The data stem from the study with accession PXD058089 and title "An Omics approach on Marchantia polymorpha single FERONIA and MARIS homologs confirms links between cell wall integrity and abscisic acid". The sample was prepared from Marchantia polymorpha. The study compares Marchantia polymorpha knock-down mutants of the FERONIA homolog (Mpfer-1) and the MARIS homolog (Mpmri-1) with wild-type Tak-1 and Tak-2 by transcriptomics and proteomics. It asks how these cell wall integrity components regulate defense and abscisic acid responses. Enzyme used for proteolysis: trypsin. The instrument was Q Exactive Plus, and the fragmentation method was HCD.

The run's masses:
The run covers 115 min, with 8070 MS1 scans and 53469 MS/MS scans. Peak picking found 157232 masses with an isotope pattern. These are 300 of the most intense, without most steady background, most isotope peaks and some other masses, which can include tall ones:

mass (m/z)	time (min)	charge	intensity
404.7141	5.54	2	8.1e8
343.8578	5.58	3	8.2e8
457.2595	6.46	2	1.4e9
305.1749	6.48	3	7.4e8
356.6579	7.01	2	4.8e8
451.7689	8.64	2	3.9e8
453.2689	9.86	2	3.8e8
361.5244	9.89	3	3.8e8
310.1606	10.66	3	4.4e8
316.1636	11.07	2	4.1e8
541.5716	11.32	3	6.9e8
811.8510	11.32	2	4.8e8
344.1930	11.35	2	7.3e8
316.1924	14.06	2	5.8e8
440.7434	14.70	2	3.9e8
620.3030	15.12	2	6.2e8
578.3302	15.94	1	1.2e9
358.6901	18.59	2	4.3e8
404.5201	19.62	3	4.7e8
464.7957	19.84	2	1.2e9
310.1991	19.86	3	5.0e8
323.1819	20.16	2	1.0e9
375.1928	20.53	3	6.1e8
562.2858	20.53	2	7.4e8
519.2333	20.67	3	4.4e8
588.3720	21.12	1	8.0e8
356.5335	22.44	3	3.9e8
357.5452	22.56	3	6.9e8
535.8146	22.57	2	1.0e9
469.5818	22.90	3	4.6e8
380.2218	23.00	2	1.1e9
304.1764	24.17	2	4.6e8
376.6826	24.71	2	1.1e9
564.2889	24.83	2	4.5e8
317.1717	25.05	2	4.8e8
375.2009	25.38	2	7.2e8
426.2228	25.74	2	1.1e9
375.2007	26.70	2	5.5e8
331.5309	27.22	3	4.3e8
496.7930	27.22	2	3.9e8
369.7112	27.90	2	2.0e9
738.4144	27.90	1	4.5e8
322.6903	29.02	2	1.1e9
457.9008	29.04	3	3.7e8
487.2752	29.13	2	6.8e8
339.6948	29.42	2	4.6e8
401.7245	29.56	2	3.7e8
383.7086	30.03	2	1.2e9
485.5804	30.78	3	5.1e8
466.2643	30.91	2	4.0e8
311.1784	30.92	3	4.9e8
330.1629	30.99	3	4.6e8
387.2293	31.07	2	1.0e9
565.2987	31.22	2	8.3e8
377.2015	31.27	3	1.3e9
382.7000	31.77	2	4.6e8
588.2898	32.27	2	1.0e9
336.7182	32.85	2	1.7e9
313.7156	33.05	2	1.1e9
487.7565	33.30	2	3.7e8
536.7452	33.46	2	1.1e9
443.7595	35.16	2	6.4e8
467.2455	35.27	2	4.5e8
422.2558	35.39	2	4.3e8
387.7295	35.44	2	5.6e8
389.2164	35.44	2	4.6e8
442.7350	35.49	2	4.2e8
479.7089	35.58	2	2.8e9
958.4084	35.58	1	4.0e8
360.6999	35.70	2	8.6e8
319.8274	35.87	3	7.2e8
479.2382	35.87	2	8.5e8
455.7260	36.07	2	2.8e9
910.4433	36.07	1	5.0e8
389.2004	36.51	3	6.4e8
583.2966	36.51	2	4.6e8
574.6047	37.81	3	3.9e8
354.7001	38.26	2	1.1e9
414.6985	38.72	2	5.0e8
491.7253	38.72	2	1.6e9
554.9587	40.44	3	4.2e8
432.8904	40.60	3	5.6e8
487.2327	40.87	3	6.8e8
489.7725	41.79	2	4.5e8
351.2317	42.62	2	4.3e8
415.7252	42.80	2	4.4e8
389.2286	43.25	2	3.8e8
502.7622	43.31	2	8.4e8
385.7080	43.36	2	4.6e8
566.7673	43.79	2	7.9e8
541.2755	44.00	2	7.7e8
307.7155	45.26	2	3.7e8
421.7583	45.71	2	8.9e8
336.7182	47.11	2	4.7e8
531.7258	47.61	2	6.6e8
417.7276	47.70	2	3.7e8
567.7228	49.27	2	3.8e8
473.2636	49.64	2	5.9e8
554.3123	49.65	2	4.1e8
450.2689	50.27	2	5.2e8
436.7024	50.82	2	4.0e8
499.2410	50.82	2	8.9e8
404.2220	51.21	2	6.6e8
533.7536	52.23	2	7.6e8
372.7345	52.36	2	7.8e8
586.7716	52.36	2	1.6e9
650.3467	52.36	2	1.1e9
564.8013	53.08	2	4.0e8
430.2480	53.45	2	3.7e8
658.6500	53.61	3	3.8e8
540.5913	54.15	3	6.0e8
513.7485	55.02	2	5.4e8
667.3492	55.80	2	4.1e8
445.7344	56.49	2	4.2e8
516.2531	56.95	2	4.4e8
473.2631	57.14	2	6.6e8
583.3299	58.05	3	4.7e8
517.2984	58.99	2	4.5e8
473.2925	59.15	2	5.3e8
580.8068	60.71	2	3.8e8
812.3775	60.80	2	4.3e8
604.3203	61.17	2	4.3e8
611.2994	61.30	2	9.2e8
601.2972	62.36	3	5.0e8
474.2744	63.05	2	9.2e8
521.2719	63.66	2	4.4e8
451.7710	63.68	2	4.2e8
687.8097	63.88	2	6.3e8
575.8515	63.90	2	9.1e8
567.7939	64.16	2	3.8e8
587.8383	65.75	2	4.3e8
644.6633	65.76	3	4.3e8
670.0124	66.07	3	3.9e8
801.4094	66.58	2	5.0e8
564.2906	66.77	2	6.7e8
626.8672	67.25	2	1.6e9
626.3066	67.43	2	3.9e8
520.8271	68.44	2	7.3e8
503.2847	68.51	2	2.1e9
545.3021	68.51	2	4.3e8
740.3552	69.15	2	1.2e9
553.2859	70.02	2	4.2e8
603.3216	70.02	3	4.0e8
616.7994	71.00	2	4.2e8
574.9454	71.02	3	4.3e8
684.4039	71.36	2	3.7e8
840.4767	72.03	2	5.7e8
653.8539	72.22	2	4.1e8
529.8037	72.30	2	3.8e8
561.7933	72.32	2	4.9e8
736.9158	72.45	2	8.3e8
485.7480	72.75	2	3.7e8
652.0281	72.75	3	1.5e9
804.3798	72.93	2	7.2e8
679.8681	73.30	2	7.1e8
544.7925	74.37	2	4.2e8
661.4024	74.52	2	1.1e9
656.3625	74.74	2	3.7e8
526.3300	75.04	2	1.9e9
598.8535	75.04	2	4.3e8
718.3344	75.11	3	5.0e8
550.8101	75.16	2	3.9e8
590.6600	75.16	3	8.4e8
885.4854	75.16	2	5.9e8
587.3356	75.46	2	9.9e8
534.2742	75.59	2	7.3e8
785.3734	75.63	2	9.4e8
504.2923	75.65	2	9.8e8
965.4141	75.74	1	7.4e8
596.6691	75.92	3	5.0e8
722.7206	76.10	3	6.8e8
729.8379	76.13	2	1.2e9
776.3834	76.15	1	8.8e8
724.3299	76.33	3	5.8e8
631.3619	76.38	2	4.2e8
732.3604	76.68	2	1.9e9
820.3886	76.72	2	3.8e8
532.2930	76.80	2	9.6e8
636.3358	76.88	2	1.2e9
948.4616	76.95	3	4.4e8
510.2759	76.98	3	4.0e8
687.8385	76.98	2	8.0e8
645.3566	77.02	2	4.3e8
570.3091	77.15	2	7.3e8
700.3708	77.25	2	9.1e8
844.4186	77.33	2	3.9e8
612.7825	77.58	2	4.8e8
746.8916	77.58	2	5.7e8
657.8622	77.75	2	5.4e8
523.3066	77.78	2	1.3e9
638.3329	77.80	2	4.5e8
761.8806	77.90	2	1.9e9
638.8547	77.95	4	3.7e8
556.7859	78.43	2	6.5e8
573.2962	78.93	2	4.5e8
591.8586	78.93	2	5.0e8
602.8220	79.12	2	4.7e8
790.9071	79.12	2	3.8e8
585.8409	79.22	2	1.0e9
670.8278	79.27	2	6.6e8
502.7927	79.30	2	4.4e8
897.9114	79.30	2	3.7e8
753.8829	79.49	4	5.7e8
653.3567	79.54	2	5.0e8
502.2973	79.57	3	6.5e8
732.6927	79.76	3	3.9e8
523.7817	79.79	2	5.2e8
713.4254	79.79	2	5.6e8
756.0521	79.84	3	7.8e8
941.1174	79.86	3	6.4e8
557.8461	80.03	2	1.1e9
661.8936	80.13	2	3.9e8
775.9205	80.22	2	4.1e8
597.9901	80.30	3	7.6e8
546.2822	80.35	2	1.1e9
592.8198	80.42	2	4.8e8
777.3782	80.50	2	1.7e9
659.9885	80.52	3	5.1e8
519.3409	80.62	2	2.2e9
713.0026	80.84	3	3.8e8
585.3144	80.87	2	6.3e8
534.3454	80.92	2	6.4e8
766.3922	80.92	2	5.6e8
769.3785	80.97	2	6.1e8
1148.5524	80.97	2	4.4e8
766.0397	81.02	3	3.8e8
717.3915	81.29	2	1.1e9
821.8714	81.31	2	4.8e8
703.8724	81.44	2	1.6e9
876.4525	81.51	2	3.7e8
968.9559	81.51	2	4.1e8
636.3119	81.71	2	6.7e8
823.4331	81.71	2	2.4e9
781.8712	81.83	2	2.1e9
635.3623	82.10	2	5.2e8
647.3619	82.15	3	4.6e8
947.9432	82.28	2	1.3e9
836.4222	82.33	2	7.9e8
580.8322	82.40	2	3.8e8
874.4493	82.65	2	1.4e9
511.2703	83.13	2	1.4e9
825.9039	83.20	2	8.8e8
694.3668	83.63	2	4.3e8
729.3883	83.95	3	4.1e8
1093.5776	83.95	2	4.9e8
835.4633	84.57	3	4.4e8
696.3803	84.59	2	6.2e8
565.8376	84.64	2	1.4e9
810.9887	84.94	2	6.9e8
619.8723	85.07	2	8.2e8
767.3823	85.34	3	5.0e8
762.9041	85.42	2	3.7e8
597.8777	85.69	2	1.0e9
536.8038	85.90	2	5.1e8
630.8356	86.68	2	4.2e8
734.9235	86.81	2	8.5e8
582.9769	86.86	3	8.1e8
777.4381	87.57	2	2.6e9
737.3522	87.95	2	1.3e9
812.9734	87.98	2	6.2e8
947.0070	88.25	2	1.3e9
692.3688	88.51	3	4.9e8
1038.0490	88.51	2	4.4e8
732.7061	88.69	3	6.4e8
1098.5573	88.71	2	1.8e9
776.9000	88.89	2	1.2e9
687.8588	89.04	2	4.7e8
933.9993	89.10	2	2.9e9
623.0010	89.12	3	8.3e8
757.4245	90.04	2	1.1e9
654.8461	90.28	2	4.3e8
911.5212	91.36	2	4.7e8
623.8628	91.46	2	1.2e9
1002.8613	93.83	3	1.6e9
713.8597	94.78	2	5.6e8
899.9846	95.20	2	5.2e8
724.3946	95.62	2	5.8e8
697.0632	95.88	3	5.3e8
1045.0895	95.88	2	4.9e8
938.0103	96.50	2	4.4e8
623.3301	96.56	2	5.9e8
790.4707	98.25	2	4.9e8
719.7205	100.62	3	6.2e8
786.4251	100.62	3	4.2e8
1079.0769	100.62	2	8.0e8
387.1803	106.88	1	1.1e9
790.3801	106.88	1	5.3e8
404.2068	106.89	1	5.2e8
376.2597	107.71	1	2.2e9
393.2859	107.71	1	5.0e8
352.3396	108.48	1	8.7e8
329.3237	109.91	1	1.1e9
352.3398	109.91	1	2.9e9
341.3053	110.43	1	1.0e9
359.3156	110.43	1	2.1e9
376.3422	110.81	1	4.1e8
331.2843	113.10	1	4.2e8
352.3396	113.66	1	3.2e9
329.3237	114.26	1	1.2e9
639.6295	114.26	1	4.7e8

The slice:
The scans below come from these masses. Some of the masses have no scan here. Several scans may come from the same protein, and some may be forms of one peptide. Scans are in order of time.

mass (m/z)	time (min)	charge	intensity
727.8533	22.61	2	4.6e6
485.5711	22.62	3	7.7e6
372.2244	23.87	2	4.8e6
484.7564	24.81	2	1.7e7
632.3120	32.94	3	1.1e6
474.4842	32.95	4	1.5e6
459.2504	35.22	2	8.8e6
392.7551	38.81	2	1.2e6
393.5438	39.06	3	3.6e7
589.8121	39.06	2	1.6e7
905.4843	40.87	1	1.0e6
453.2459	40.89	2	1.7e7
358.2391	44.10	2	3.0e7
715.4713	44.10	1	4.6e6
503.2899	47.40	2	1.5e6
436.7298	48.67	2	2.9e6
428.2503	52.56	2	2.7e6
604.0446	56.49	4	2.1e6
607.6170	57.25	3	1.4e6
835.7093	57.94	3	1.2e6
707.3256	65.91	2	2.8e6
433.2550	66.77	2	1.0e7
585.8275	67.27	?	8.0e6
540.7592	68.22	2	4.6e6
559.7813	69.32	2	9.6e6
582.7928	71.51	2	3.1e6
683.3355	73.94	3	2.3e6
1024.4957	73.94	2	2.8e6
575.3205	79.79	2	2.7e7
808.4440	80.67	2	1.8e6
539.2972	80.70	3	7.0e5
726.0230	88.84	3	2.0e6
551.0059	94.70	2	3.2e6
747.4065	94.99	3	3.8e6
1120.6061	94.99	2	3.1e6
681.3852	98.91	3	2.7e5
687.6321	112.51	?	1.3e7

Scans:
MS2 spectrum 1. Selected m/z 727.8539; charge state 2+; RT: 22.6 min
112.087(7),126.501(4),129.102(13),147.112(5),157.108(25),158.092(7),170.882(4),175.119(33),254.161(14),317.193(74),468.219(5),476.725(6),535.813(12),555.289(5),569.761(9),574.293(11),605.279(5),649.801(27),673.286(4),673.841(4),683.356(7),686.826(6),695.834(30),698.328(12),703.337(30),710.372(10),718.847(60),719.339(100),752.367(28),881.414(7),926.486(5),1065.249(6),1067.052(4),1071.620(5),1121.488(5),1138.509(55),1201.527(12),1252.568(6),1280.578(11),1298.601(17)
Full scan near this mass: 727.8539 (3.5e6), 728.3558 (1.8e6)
Shortlist: {"RPPSAQDEAADAAR": "99%"}
Annotated peaks:
parent-NH3++: 719.339
y3: 317.193
parent-H2O++: 718.847
b11: 1138.509
y1: 175.119
y7: 703.337
b7: 752.367
y13++: 649.801
y1-H2O: 157.108
y13: 1298.601
b2: 254.161
b13: 1280.578
y6: 574.293
b11++: 569.761
b8: 881.414
imm R-NH3: 112.087
y1-NH3: 158.092
b9++: 476.725
b9-NH3++: 468.219
b12++: 605.279
b11-NH3: 1121.488

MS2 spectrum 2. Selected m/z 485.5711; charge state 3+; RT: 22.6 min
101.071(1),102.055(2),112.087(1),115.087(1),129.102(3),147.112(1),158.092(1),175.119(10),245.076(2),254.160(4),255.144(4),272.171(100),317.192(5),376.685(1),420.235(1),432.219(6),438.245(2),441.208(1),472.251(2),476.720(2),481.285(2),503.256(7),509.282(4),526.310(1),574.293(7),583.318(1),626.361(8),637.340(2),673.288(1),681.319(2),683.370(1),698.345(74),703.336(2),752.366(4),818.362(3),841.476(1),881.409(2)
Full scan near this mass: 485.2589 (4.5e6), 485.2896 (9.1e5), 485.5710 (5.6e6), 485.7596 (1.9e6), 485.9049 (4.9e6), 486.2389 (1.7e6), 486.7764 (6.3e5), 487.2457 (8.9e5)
The same neutral mass as scan 1, in a different charge state and at about the same time. Shared peaks include that scan's b2, b7, b8, y1, y3, y6 and y7.
Shortlist: {"RPPSAQDEAADAAR": "99%"}
Annotated peaks:
y1: 175.119
y5: 503.256
y6: 574.293
y4: 432.219
y3: 317.192
b7: 752.366
b5: 509.282
b5++: 255.144
b2: 254.160
y8: 818.362
b6: 637.340
imm E: 102.055
b8: 881.409
y7: 703.336
b4: 438.245
a5: 481.285
b7++: 376.685
b8++: 441.208
b4-H2O: 420.235
y1-NH3: 158.092
imm Q: 101.071
imm R-NH3: 112.087

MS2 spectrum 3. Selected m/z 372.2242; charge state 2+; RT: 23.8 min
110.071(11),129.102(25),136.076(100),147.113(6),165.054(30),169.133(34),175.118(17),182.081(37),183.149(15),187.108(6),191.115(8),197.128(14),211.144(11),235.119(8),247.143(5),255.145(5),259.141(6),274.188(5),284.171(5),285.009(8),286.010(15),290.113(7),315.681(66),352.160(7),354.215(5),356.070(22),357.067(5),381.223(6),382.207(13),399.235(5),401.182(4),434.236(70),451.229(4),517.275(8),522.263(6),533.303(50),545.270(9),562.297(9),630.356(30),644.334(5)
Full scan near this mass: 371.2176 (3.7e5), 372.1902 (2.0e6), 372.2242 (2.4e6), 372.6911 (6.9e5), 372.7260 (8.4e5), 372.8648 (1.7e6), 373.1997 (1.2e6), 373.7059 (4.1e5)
Shortlist: {"LPVSATR": "70%", "other": "30%"}
Annotated peaks:
y4: 434.236
y6++: 315.681
y5: 533.303
y6: 630.356
y1: 175.118
a2: 183.149
b2: 211.144
y2-NH3: 259.141
Probable co-eluting peptide: DVHVAVDPHK, 3+, precursor 372.87. Ions: y1 147.113, y2 284.171, b3 352.160, y3 381.223, b4 451.229, b5 522.263

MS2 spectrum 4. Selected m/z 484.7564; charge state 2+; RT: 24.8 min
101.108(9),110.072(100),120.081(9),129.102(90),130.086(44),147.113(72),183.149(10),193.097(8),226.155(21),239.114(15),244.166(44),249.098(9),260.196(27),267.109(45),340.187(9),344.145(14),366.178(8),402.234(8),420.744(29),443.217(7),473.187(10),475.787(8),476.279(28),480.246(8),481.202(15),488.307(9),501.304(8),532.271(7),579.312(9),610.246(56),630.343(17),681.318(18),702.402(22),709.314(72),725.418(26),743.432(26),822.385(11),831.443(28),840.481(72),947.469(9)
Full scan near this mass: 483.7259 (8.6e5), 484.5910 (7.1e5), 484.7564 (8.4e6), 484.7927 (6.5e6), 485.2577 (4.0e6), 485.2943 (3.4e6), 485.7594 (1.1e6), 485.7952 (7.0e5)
Shortlist: {"HEVDEVIK": "99%"}
Annotated peaks:
imm H: 110.072
y1-H2O: 129.102
y1: 147.113
b6: 709.314
b5: 610.246
b2: 267.109
y1-NH3: 130.086
y7: 831.443
y2: 260.196
y6: 702.402
a6: 681.318
b4: 481.202
a2: 239.114
EVD internal: 344.145
EVDE internal: 473.187
b2-H2O: 249.098
y4: 488.307
imm K: 101.108
b3: 366.178
Probable co-eluting peptide: KPLEVSAPK, 2+, precursor 484.79. Ions: b2 226.155, y2 244.166, y4 402.234, y5 501.304, y6 630.343, b7 725.418, y7 743.432, y8 840.481

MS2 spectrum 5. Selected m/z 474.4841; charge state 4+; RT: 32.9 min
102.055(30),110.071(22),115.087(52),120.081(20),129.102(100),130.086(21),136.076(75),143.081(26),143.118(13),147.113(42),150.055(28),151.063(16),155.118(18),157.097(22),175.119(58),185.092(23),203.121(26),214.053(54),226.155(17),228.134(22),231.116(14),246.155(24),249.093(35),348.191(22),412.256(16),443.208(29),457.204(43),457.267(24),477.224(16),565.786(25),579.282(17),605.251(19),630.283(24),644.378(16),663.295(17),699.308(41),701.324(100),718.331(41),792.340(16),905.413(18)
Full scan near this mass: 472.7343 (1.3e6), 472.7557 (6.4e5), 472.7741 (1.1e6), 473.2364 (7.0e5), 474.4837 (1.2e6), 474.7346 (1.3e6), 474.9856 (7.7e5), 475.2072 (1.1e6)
Shortlist: {"AAQHLDEPKLEGEESNK": "99%"}
Annotated peaks:
b13-NH3++: 701.324
y1-H2O: 129.102
a2: 115.087
y1: 147.113
imm E: 102.055
b2: 143.081
y10++: 565.786
imm H: 110.071
y3: 348.191
y1-NH3: 130.086
y8: 905.413
y6: 663.295
y7: 792.340
y4: 477.224

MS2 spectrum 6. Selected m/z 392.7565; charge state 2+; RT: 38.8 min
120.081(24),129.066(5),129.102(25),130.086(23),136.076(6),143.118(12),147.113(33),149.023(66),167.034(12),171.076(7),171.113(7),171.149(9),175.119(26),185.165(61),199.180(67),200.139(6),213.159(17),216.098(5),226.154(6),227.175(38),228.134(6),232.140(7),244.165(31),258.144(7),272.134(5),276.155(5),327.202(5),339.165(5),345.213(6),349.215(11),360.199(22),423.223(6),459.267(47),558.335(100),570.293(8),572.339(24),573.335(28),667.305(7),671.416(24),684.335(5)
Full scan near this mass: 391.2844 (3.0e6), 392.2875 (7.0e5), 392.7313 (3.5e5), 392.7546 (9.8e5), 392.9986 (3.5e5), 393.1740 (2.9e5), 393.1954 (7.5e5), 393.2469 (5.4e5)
Shortlist: {"LLVVANR": "90%"}
Annotated peaks:
y5: 558.335
a2: 199.180
LV-CO internal: 185.165
y4: 459.267
b2: 227.175
y1: 175.119
y6: 671.416
y3: 360.199
LV internal: 213.159
VA-CO internal: 143.118
VA internal: 171.113
y2-NH3: 272.134

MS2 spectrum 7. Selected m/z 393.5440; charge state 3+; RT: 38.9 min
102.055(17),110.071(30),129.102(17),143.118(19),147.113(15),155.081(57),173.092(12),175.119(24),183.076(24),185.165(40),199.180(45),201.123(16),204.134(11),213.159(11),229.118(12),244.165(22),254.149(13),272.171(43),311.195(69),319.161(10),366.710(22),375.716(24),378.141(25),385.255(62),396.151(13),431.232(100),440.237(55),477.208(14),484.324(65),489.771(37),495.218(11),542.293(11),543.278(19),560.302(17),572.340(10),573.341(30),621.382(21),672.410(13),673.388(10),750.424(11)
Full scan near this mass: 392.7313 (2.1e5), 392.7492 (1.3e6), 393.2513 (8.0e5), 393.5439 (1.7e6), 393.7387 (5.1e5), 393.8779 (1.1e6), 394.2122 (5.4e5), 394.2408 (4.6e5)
Shortlist: {"EAVEEHVLPR": "99%"}
Annotated peaks:
y7-H2O++: 431.232
y5++: 311.195
y4: 484.324
y3: 385.255
y7++: 440.237
y2: 272.171
VL-CO internal: 185.165
y8++: 489.771
imm H: 110.071
EEH-H2O internal: 378.141
b2-H2O: 183.076
y1: 175.119
y6++: 375.716
y6-H2O++: 366.710
y5: 621.382
a1: 102.055
VE-CO internal: 201.123
EEH internal: 396.151
a2: 173.092
VE internal: 229.118
y6: 750.424
VEEH internal: 495.218
VL internal: 213.159

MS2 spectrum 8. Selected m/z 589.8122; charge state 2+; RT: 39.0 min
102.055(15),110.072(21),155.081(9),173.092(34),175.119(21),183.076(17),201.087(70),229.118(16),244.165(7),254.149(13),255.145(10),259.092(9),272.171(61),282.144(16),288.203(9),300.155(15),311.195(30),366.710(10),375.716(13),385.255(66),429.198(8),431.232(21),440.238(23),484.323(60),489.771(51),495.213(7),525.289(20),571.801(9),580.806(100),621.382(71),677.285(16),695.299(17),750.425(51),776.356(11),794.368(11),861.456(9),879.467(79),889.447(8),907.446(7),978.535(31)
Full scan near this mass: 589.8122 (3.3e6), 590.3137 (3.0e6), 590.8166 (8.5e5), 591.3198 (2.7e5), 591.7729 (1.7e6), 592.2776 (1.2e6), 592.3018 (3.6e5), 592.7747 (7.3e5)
Same neutral mass as scan 7, at another charge and at about the same time. Shared peaks include that scan's y3, y4, y5, y5++, y6, y6++, y7++ and y8++.
Shortlist: {"EAVEEHVLPR": "99%"}
Annotated peaks:
parent-H2O++: 580.806
y7: 879.467
y5: 621.382
b2: 201.087
y3: 385.255
y2: 272.171
y4: 484.323
y8++: 489.771
y6: 750.425
a2: 173.092
y8: 978.535
y5++: 311.195
y7++: 440.238
y1: 175.119
y7-H2O++: 431.232
imm H: 110.072
y9++: 525.289
b6: 695.299
b2-H2O: 183.076
b6-H2O: 677.285
b3-H2O: 282.144
VE internal: 229.118
b3: 300.155
a1: 102.055
y6++: 375.716
b7-H2O: 776.356
b7: 794.368
y6-H2O++: 366.710
y2-NH3: 255.145
y7-H2O: 861.456
EE internal: 259.092
b4: 429.198
b8-H2O: 889.447
b8: 907.446

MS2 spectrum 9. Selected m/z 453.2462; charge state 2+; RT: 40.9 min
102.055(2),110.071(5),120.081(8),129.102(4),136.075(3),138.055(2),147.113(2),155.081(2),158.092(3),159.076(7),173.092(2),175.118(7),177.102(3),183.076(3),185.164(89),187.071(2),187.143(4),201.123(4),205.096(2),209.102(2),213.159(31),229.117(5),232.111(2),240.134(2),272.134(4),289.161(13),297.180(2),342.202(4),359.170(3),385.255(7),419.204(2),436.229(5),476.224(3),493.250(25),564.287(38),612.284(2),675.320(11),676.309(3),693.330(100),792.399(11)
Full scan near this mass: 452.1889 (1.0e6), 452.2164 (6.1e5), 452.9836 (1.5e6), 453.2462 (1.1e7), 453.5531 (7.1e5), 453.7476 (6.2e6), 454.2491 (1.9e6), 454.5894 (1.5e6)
Shortlist: {"LVEAGFGGR": "99%"}
Annotated peaks:
y7: 693.330
a2: 185.164
y6: 564.287
b2: 213.159
y5: 493.250
y3: 289.161
y8: 792.399
y7-H2O: 675.320
imm F: 120.081
y1: 175.118
y4: 436.229
VE internal: 229.117
b3: 342.202
y3-NH3: 272.134
VE-CO internal: 201.123
y7-NH3: 676.309
GF-CO internal: 177.102
y5-NH3: 476.224
y1-NH3: 158.092
imm E: 102.055
y4-NH3: 419.204
GF internal: 205.096

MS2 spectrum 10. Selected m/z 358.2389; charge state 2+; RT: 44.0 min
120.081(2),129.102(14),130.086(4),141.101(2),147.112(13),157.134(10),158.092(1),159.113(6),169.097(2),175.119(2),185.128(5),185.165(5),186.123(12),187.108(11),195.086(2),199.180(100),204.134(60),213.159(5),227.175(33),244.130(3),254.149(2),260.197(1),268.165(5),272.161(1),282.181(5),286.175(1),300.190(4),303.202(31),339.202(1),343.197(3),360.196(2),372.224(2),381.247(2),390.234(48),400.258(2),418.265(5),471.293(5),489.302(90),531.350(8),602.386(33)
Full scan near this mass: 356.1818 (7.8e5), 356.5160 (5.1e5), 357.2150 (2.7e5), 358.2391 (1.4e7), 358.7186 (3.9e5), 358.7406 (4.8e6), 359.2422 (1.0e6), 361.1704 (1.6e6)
Shortlist: {"LLVSVGK": "99%"}
Annotated peaks:
a2: 199.180
y5: 489.302
y2: 204.134
y4: 390.234
b2: 227.175
y6: 602.386
y3: 303.202
y1-H2O: 129.102
y1: 147.112
y2-H2O: 186.123
y2-NH3: 187.108
LVS-H2O internal: 282.181
LV-CO internal: 185.165
LV internal: 213.159
y5-H2O: 471.293
LVS internal: 300.190
y1-NH3: 130.086
SVG internal: 244.130
VSVG internal: 343.197
y4-H2O: 372.224
y3-NH3: 286.175

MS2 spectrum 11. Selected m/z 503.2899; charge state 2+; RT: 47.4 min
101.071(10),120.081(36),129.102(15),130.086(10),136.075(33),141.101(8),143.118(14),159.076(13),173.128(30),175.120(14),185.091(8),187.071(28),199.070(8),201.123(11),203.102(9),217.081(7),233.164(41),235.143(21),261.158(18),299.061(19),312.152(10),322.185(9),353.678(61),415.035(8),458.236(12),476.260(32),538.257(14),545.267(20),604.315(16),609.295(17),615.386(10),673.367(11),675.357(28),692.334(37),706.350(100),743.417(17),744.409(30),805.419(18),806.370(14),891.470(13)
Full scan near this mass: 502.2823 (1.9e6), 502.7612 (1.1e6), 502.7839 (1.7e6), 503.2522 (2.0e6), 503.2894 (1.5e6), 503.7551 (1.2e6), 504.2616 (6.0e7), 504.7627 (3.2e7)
Shortlist: {"VYQLLQNK": "40%", "other": "60%"}
Annotated peaks:
imm Y: 136.075
a2: 235.143
y2: 261.158
y1-H2O: 129.102
y1-NH3: 130.086
y5: 615.386
imm Q: 101.071

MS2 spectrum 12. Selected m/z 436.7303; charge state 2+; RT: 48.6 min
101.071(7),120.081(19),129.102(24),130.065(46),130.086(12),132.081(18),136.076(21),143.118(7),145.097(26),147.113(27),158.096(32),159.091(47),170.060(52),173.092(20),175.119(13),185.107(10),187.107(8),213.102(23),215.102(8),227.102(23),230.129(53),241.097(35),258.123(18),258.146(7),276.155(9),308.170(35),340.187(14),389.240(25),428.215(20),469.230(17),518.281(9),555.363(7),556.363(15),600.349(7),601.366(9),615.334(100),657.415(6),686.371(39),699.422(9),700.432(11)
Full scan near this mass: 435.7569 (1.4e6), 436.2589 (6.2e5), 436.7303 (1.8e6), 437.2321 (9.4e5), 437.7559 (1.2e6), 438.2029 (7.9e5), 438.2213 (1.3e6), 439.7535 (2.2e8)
Shortlist: {"WAPELEK": "99%"}
Annotated peaks:
y5: 615.334
a2: 230.129
imm W: 159.091
y6: 686.371
y5++: 308.170
y1: 147.113
y3: 389.240
y1-H2O: 129.102
PE internal: 227.102
parent-NH3++: 428.215
b2: 258.123
PELE internal: 469.230
PEL internal: 340.187
y1-NH3: 130.086
y2: 276.155
y4: 518.281
y2-H2O: 258.146

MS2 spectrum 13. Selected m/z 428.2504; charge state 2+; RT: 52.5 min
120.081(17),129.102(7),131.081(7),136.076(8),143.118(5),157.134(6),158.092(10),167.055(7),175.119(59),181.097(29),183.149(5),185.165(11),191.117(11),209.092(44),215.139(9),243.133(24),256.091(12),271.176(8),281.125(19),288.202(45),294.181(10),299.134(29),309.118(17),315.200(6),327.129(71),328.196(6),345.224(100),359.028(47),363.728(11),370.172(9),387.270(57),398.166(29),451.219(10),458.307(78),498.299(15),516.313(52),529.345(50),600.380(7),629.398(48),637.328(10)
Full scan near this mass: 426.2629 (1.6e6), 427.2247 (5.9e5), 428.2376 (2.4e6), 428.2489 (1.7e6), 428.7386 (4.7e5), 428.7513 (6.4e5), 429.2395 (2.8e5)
Shortlist: {"EPLEVLR": "95%"}
Annotated peaks:
y1: 175.119
y3: 387.270
y4: 516.313
y5: 629.398
y2: 288.202
b2-H2O: 209.092
y4-H2O: 498.299
y6++: 363.728
y1-NH3: 158.092
b4-H2O: 451.219
y2-NH3: 271.176
y5++: 315.200

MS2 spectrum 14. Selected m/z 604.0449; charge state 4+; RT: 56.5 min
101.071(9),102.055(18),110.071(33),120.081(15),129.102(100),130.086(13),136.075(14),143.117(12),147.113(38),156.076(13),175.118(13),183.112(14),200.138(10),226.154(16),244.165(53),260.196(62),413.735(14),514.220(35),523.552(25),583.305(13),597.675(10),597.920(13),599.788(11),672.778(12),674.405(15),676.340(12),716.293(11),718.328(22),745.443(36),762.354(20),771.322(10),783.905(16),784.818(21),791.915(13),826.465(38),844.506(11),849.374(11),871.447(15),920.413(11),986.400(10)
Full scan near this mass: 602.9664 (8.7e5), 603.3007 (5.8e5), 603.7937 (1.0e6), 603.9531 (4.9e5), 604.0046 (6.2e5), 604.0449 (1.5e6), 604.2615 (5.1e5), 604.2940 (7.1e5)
Shortlist: {"KPSDGN[Deamidated]GEAEKDDSHVASVLDLK picked at isotope +1": "90%"}
Annotated peaks:
y1-H2O: 129.102
y2: 260.196
y1: 147.113
y7: 745.443
imm H: 110.071
b15+++: 523.552
b21+++: 718.328
b15++: 784.818
imm E: 102.055
b2: 226.154
y6: 674.405
y1-NH3: 130.086
y11-H2O++: 583.305
b13++: 672.778
y8: 844.506
b14++: 716.293
b10: 986.400

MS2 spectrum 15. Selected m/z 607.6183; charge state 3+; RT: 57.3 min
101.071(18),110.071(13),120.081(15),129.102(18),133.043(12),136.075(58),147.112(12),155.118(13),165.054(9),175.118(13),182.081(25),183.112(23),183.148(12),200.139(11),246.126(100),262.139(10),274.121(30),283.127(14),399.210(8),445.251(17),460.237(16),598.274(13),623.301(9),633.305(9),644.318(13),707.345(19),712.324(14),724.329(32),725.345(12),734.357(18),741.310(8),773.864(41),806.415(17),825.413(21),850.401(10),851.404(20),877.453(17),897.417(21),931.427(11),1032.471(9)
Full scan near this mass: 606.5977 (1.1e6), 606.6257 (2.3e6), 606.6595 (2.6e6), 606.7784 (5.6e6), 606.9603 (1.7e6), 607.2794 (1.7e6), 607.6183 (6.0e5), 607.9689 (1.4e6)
Shortlist: {"C[Carbamidomethyl]IVSDSSGHAVFDGNVR picked at isotope +1": "99%"}
Annotated peaks:
a2: 246.126
y15++: 773.864
y14++: 724.329
b2: 274.121
y6: 707.345
y7: 806.415
y8: 877.453
y4: 445.251
imm F: 120.081
imm H: 110.071
y1: 175.118
a1: 133.043
y12++: 623.301

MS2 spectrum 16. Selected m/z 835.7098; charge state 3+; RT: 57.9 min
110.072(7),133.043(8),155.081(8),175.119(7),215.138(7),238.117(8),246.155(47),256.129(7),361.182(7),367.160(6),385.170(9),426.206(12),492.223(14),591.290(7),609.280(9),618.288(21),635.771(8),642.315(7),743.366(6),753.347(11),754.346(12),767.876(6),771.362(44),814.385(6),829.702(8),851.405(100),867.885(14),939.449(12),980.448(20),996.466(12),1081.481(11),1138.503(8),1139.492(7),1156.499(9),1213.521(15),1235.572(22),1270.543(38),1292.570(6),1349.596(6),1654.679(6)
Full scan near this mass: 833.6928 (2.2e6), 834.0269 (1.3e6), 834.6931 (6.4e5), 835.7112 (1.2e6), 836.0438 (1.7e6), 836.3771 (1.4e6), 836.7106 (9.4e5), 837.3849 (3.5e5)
Shortlist: {"EINREEPAGC[Carbamidomethyl]GGPGTEPYVMDAR": "99%"}
Annotated peaks:
y7: 851.405
y2: 246.155
b6: 771.362
b12: 1270.543
y11: 1235.572
y11++: 618.288
y8: 980.448
b11: 1213.521
y4: 492.223
y17++: 867.885
b9: 996.466
b8: 939.449
y6: 754.346
y7++: 426.206
b6-H2O: 753.347
y9: 1081.481
PGTE internal: 385.170
y11-H2O++: 609.280
b10: 1156.499
y10: 1138.503
parent-H2O+++: 829.702
PGT-H2O internal: 238.117
GP internal: 155.081
imm C(cam): 133.043
b12++: 635.771
y1: 175.119
b5: 642.315
y5: 591.290
a2: 215.138
PGT internal: 256.129
y3: 361.182
y13: 1349.596
a6: 743.366

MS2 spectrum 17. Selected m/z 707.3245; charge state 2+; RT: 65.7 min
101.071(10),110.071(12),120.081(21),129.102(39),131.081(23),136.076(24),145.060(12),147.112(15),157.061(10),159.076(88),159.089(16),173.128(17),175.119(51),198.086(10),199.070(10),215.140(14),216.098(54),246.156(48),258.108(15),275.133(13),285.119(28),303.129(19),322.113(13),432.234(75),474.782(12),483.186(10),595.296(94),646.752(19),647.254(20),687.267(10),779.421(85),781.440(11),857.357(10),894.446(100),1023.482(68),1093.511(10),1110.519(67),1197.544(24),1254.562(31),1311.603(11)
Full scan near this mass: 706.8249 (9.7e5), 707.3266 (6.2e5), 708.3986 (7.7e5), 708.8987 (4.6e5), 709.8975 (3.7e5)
Shortlist: {"TGGSSEDALYWAR picked at isotope +1": "99%"}
Annotated peaks:
y7: 894.446
y4: 595.296
b2: 159.076
y6: 779.421
y3: 432.234
y8: 1023.482
y9: 1110.519
b3: 216.098
y1: 175.119
y2: 246.156
y11: 1254.562
b4-H2O: 285.119
y10: 1197.544
imm Y: 136.076
a2: 131.081
b4: 303.129
imm W: 159.089
a4: 275.133
GS internal: 145.060
y12: 1311.603
b3-H2O: 198.086

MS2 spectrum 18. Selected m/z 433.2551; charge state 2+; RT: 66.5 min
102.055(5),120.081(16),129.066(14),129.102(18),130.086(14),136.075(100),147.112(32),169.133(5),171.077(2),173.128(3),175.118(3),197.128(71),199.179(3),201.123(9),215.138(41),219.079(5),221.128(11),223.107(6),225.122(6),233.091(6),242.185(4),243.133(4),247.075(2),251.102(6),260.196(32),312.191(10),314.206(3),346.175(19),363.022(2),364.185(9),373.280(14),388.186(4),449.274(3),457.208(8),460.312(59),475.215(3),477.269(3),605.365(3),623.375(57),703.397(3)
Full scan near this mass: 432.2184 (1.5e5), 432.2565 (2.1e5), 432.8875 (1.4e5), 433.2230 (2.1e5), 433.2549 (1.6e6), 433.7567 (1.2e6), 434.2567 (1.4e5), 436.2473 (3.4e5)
Shortlist: {"EIYSLLK": "99%"}
Annotated peaks:
imm Y: 136.075
y4: 460.312
y5: 623.375
a2: 215.138
y2: 260.196
y1: 147.112
IYS-H2O internal: 346.175
y1-H2O: 129.102
y3: 373.280
y1-NH3: 130.086
y5++: 312.191
SL internal: 201.123
IYS internal: 364.185
b2-H2O: 225.122
YS-H2O internal: 233.091
YS internal: 251.102
YS-CO internal: 223.107
a1: 102.055
y2-H2O: 242.185
b2: 243.133
b3-H2O: 388.186
y5-H2O: 605.365
b4-H2O: 475.215
SL-CO internal: 173.128
SLL internal: 314.206
IYSL internal: 477.269

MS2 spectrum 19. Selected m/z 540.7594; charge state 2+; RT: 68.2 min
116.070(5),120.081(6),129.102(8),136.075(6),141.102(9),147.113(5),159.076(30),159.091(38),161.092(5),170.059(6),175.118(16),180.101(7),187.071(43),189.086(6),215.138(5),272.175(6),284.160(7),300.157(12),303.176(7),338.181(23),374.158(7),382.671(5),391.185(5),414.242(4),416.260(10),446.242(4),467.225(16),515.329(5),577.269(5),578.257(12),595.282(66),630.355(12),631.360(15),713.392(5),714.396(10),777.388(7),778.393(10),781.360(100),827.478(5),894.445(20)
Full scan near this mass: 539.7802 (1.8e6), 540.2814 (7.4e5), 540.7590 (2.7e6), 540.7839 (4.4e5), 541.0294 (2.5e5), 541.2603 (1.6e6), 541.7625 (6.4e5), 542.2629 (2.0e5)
Shortlist: {"DALWQEYR": "99%"}
Annotated peaks:
y5: 781.360
y4: 595.282
b2: 187.071
imm W: 159.091
a2: 159.076
y2: 338.181
y6: 894.445
y1: 175.118
y3: 467.225
y4-NH3: 578.257
b3: 300.157
imm Y: 136.075
y4-H2O: 577.269
y5-NH3++: 382.671
y5++: 391.185

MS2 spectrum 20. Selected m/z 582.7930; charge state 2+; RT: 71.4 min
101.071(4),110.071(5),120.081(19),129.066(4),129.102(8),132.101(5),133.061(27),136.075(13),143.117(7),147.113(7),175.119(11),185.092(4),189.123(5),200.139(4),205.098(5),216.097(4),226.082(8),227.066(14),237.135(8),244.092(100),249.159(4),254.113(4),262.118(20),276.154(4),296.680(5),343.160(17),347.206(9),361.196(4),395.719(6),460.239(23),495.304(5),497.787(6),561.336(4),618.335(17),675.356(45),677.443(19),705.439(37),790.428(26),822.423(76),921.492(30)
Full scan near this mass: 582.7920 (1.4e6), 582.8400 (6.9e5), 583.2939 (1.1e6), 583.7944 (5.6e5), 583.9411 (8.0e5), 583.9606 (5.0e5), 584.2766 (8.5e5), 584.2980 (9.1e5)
Shortlist: {"DQVFGPFAQR": "99%"}
Annotated peaks:
b2: 244.092
y7: 822.423
y6: 675.356
y8: 921.492
imm F: 120.081
b3: 343.160
y5: 618.335
b2-NH3: 227.066
y1: 175.119
b2-H2O: 226.082
FG internal: 205.098
a2: 216.097
imm Q: 101.071

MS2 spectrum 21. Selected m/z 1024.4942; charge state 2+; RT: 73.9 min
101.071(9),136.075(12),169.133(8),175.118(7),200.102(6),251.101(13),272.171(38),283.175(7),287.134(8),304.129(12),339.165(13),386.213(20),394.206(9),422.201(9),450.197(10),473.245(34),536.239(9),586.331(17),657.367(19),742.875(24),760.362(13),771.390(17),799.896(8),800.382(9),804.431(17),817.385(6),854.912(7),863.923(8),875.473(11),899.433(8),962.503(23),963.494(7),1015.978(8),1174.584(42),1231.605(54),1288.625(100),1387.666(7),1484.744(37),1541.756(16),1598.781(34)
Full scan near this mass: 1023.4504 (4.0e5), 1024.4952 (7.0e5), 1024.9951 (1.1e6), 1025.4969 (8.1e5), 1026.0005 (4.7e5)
Shortlist: {"YSAQGGPVGGPDSAFALSNPR": "99%"}
Annotated peaks:
y13: 1288.625
y12: 1231.605
y11: 1174.584
y2: 272.171
y15: 1484.744
y17: 1598.781
y4: 473.245
y15++: 742.875
y9: 962.503
y3: 386.213
y6: 657.367
y5: 586.331
y7: 804.431
y16++: 771.390
y16: 1541.756
b2: 251.101
b8: 760.362
b3-H2O: 304.129
imm Y: 136.075
y8: 875.473
b4: 450.197
a4: 422.201
imm Q: 101.071
parent-NH3++: 1015.978
y18++: 863.923
y19++: 899.433
SAQ internal: 287.134
y17++: 799.896
y1: 175.118
y18-H2O++: 854.912
AQ internal: 200.102
b9: 817.385

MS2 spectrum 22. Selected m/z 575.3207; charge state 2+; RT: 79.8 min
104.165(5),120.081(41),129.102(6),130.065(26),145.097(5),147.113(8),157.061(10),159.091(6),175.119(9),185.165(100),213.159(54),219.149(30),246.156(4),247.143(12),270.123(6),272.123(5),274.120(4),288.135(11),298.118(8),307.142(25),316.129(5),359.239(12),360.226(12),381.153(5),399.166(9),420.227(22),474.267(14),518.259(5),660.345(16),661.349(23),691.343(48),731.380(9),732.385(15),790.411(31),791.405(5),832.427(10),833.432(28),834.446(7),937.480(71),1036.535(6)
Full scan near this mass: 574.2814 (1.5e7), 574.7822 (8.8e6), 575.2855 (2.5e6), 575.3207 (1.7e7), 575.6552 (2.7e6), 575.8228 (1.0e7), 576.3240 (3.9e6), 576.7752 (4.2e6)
Shortlist: {"LVFVDGVLC[Carbamidomethyl]K": "99%"}
Annotated peaks:
a2: 185.165
y8: 937.480
b2: 213.159
y6: 691.343
imm F: 120.081
y7: 790.411
VF-CO internal: 219.149
y2: 307.142
y3: 420.227
VF internal: 247.143
b3: 360.226
y1: 147.113
y1-H2O: 129.102
VDG internal: 272.123
LC[Carbamidomethyl] internal: 274.120
Probable co-eluting peptide: EWTAWDIAR, 2+, precursor 574.28. Ions: y1 175.119, y2 246.156, b2 316.129, y3 359.239, y4 474.267, y5 660.345, y6 731.380, y7 832.427

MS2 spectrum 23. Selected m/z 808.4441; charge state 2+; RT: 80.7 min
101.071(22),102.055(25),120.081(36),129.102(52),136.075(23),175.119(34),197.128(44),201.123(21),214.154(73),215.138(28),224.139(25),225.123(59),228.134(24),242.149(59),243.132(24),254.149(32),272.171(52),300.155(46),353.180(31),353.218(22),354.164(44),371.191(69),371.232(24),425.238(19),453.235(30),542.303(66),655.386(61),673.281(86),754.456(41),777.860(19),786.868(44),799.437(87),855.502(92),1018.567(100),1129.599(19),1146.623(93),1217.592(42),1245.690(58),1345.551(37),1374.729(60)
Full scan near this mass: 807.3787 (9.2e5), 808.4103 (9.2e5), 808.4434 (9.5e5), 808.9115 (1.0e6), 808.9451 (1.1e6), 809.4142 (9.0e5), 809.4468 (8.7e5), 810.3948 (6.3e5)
Shortlist: {"QLEVQYTVLGNVPR": "99%"}
Annotated peaks:
y9: 1018.567
y10: 1146.623
y8: 855.502
parent-H2O++: 799.437
a2: 214.154
b3: 371.191
y5: 542.303
y6: 655.386
y12: 1374.729
b2: 242.149
b2-NH3: 225.123
y11: 1245.690
y2: 272.171
VP internal: 197.128
b3-NH3: 354.164
y7: 754.456
y1: 175.119
b3-H2O: 353.180
b4-NH3: 453.235
LE-CO internal: 215.138
imm E: 102.055
b2-H2O: 224.139
LE internal: 243.132
VQ internal: 228.134
imm Y: 136.075
a1: 101.071
TV internal: 201.123
y10-NH3: 1129.599

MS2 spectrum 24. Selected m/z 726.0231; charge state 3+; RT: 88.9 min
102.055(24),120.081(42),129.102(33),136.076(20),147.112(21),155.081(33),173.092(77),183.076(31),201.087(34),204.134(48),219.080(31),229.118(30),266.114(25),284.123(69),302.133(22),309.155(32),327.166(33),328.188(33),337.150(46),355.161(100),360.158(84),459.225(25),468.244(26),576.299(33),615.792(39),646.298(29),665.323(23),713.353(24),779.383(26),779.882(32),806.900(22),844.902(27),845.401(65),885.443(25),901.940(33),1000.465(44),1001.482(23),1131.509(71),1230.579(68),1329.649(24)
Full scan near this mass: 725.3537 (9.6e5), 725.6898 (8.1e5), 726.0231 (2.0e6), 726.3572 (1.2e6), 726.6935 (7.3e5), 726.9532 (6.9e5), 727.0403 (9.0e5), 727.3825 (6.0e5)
Shortlist: {"EATALMDLVVMDATHGSEVGK picked at isotope +2": "99%"}
Annotated peaks:
b4-H2O: 355.161
LMD internal: 360.158
a2: 173.092
y11: 1131.509
b3-H2O: 284.123
y12: 1230.579
b8: 845.401
y2: 204.134
y10: 1000.465
y12++: 615.792
b2: 201.087
y6: 576.299
y1-H2O: 129.102
DLV internal: 328.188
y15++ isotope: 779.882
b2-H2O: 183.076
DL internal: 229.118
y16++: 844.902
y15++: 779.383
b5-H2O: 468.244
y9: 885.443
MDLV internal: 459.225
y13: 1329.649
y7: 713.353
a1: 102.055
y13++: 665.323
b3: 302.133
y1: 147.112

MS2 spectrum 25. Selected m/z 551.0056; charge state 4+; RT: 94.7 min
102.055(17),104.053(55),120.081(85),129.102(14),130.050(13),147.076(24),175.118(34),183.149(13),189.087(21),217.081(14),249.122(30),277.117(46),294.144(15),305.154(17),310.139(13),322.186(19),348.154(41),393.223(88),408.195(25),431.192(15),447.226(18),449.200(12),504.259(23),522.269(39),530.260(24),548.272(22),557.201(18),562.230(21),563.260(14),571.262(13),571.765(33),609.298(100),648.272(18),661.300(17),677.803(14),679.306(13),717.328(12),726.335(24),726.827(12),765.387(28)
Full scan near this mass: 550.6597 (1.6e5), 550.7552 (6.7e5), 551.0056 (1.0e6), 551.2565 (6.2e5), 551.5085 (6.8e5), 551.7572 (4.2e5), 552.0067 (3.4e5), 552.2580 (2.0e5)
Shortlist: none found

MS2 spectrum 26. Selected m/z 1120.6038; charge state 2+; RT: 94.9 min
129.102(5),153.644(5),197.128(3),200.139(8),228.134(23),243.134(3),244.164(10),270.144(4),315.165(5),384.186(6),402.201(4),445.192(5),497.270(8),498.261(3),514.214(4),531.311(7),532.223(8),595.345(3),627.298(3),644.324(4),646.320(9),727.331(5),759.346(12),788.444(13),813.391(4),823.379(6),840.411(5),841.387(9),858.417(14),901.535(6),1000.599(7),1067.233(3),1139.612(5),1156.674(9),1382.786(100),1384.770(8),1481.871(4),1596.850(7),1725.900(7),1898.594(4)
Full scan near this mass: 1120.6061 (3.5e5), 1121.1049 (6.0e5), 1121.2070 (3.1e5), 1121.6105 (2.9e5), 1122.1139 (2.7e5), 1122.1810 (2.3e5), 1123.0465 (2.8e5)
Shortlist: {"NLSSLEDVPEGVVIGSISSLPK": "99%"}
Annotated peaks:
y14: 1382.786
b2: 228.134
b8: 858.417
y8: 788.444
b7: 759.346
y2: 244.164
b8-NH3: 841.387
y12: 1156.674
a2: 200.139
b5-H2O: 497.270
y10: 1000.599
y5: 531.311
y17: 1725.900
y9: 901.535
b4-H2O: 384.186
SLED internal: 445.192
y1-H2O: 129.102
b8-H2O: 840.411
b3: 315.165
y15: 1481.871
b6: 644.324
b4: 402.201
VP internal: 197.128
LE internal: 243.134
b6-NH3: 627.298
PEGVVI internal: 595.345
b5-NH3: 498.261

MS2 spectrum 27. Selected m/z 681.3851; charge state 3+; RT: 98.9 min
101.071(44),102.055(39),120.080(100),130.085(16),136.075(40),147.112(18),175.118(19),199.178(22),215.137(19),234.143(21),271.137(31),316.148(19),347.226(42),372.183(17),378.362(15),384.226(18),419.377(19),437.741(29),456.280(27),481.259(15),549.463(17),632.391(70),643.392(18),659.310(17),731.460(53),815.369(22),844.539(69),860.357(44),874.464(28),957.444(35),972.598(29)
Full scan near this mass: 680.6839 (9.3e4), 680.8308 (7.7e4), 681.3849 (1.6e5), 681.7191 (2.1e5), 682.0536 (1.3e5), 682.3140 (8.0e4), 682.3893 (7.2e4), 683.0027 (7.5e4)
Shortlist: {"AAQLSDLEEIQLVTAILSK": "99%"}
Annotated peaks:
y6: 632.391
y8: 844.539
y7: 731.460
imm Q: 101.071
y3: 347.226
imm E: 102.055
b9: 957.444
b3: 271.137
y9: 972.598
y2: 234.143
LSD internal: 316.148
b4: 384.226
y1: 147.112
y1-NH3: 130.085

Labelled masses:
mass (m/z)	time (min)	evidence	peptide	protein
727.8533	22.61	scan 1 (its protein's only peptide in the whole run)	RPPSAQDEAADAAR	Uncharacterized protein (A0AAF6BFJ2) (rests on one peptide)
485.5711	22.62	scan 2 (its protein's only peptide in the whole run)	RPPSAQDEAADAAR	Uncharacterized protein (A0AAF6BFJ2) (rests on one peptide)
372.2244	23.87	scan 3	LPVSATR (uncertain)	alpha,alpha-trehalose-phosphate synthase (UDP-forming) (A0AAF6BSI6), if the peptide is right
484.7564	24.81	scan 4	HEVDEVIK	Nuclear pore complex protein Nup205 (A0A176WBF7)
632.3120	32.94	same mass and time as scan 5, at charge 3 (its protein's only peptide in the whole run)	AAQHLDEPKLEGEESNK	phosphatidate cytidylyltransferase (A0A176WFS4) (rests on one peptide)
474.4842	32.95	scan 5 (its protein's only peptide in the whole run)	AAQHLDEPKLEGEESNK	phosphatidate cytidylyltransferase (A0A176WFS4) (rests on one peptide)
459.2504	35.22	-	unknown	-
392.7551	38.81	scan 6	LLVVANR	alpha,alpha-trehalose-phosphate synthase (UDP-forming) (A0AAF6BSI6)
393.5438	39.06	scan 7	EAVEEHVLPR	Uncharacterized protein (A0A176WM06)
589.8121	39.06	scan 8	EAVEEHVLPR	Uncharacterized protein (A0A176WM06)
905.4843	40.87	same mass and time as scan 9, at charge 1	LVEAGFGGR	Uncharacterized protein (A0A176WM06)
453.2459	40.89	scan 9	LVEAGFGGR	Uncharacterized protein (A0A176WM06)
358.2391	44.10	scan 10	LLVSVGK	Uncharacterized protein (A0A176WM06)
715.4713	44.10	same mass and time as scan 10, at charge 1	LLVSVGK	Uncharacterized protein (A0A176WM06)
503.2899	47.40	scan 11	VYQLLQNK (only a guess)	Nuclear pore complex protein Nup205 (A0A176WBF7), if the peptide is right
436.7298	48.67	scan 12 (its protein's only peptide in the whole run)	WAPELEK	Uncharacterized protein (A0A176VH69) (rests on one peptide)
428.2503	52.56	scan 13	EPLEVLR	Nuclear pore complex protein Nup205 (A0A176WBF7)
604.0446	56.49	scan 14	KPSDGN[Deamidated]GEAEKDDSHVASVLDLK picked at isotope +1	alpha,alpha-trehalose-phosphate synthase (UDP-forming) (A0AAF6BSI6)
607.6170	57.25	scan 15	C[Carbamidomethyl]IVSDSSGHAVFDGNVR picked at isotope +1	Uncharacterized protein (A0A176WM06)
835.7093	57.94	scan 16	EINREEPAGC[Carbamidomethyl]GGPGTEPYVMDAR	Nuclear pore complex protein Nup205 (A0A176WBF7)
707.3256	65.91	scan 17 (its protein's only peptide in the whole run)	TGGSSEDALYWAR picked at isotope +1	Phenylalanine ammonia-lyase (A0A176VEK9) (rests on one peptide)
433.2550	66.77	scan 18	EIYSLLK	Nuclear pore complex protein Nup205 (A0A176WBF7)
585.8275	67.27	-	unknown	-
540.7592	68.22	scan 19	DALWQEYR	Nuclear pore complex protein Nup205 (A0A176WBF7)
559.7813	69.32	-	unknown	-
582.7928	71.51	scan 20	DQVFGPFAQR	Nuclear pore complex protein Nup205 (A0A176WBF7)
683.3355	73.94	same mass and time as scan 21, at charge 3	YSAQGGPVGGPDSAFALSNPR	Uncharacterized protein (A0A176WM06)
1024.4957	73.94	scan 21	YSAQGGPVGGPDSAFALSNPR	Uncharacterized protein (A0A176WM06)
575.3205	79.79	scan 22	LVFVDGVLC[Carbamidomethyl]K	Uncharacterized protein (A0A176WM06)
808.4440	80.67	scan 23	QLEVQYTVLGNVPR	Nuclear pore complex protein Nup205 (A0A176WBF7)
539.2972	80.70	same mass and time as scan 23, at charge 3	QLEVQYTVLGNVPR	Nuclear pore complex protein Nup205 (A0A176WBF7)
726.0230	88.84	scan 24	EATALMDLVVMDATHGSEVGK picked at isotope +2	Nuclear pore complex protein Nup205 (A0A176WBF7)
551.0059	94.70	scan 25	unknown	-
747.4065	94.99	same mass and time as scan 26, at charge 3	NLSSLEDVPEGVVIGSISSLPK	Uncharacterized protein (A0A176WM06)
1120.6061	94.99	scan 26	NLSSLEDVPEGVVIGSISSLPK	Uncharacterized protein (A0A176WM06)
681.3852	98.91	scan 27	AAQLSDLEEIQLVTAILSK	Nuclear pore complex protein Nup205 (A0A176WBF7)
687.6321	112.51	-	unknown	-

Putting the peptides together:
- Scans 4, 13, 16, 18, 19, 20, 23, 24 and 27: 9 peptides of Nuclear pore complex protein Nup205 (AXG93_977s1120, A0A176WBF7). These scans cover residues 110-116, 176-198, 235-241, 692-701, 1170-1191, 1401-1421, 1599-1617 and 1760-1767 of its 1899 residues. Scan 11 may belong here too.
- Scans 6 and 14: 2 peptides of alpha,alpha-trehalose-phosphate synthase (UDP-forming) (Mp_6g15910, A0AAF6BSI6). These scans cover residues 187-193 and 968-990 of its 1051 residues. Scan 3 may belong here too.
- Scans 7, 8, 9, 10, 15, 21, 22 and 26: 7 peptides of Uncharacterized protein (AXG93_4123s1070, A0A176WM06). These scans cover residues 205-246, 290-317, 381-389 and 441-457 of its 571 residues.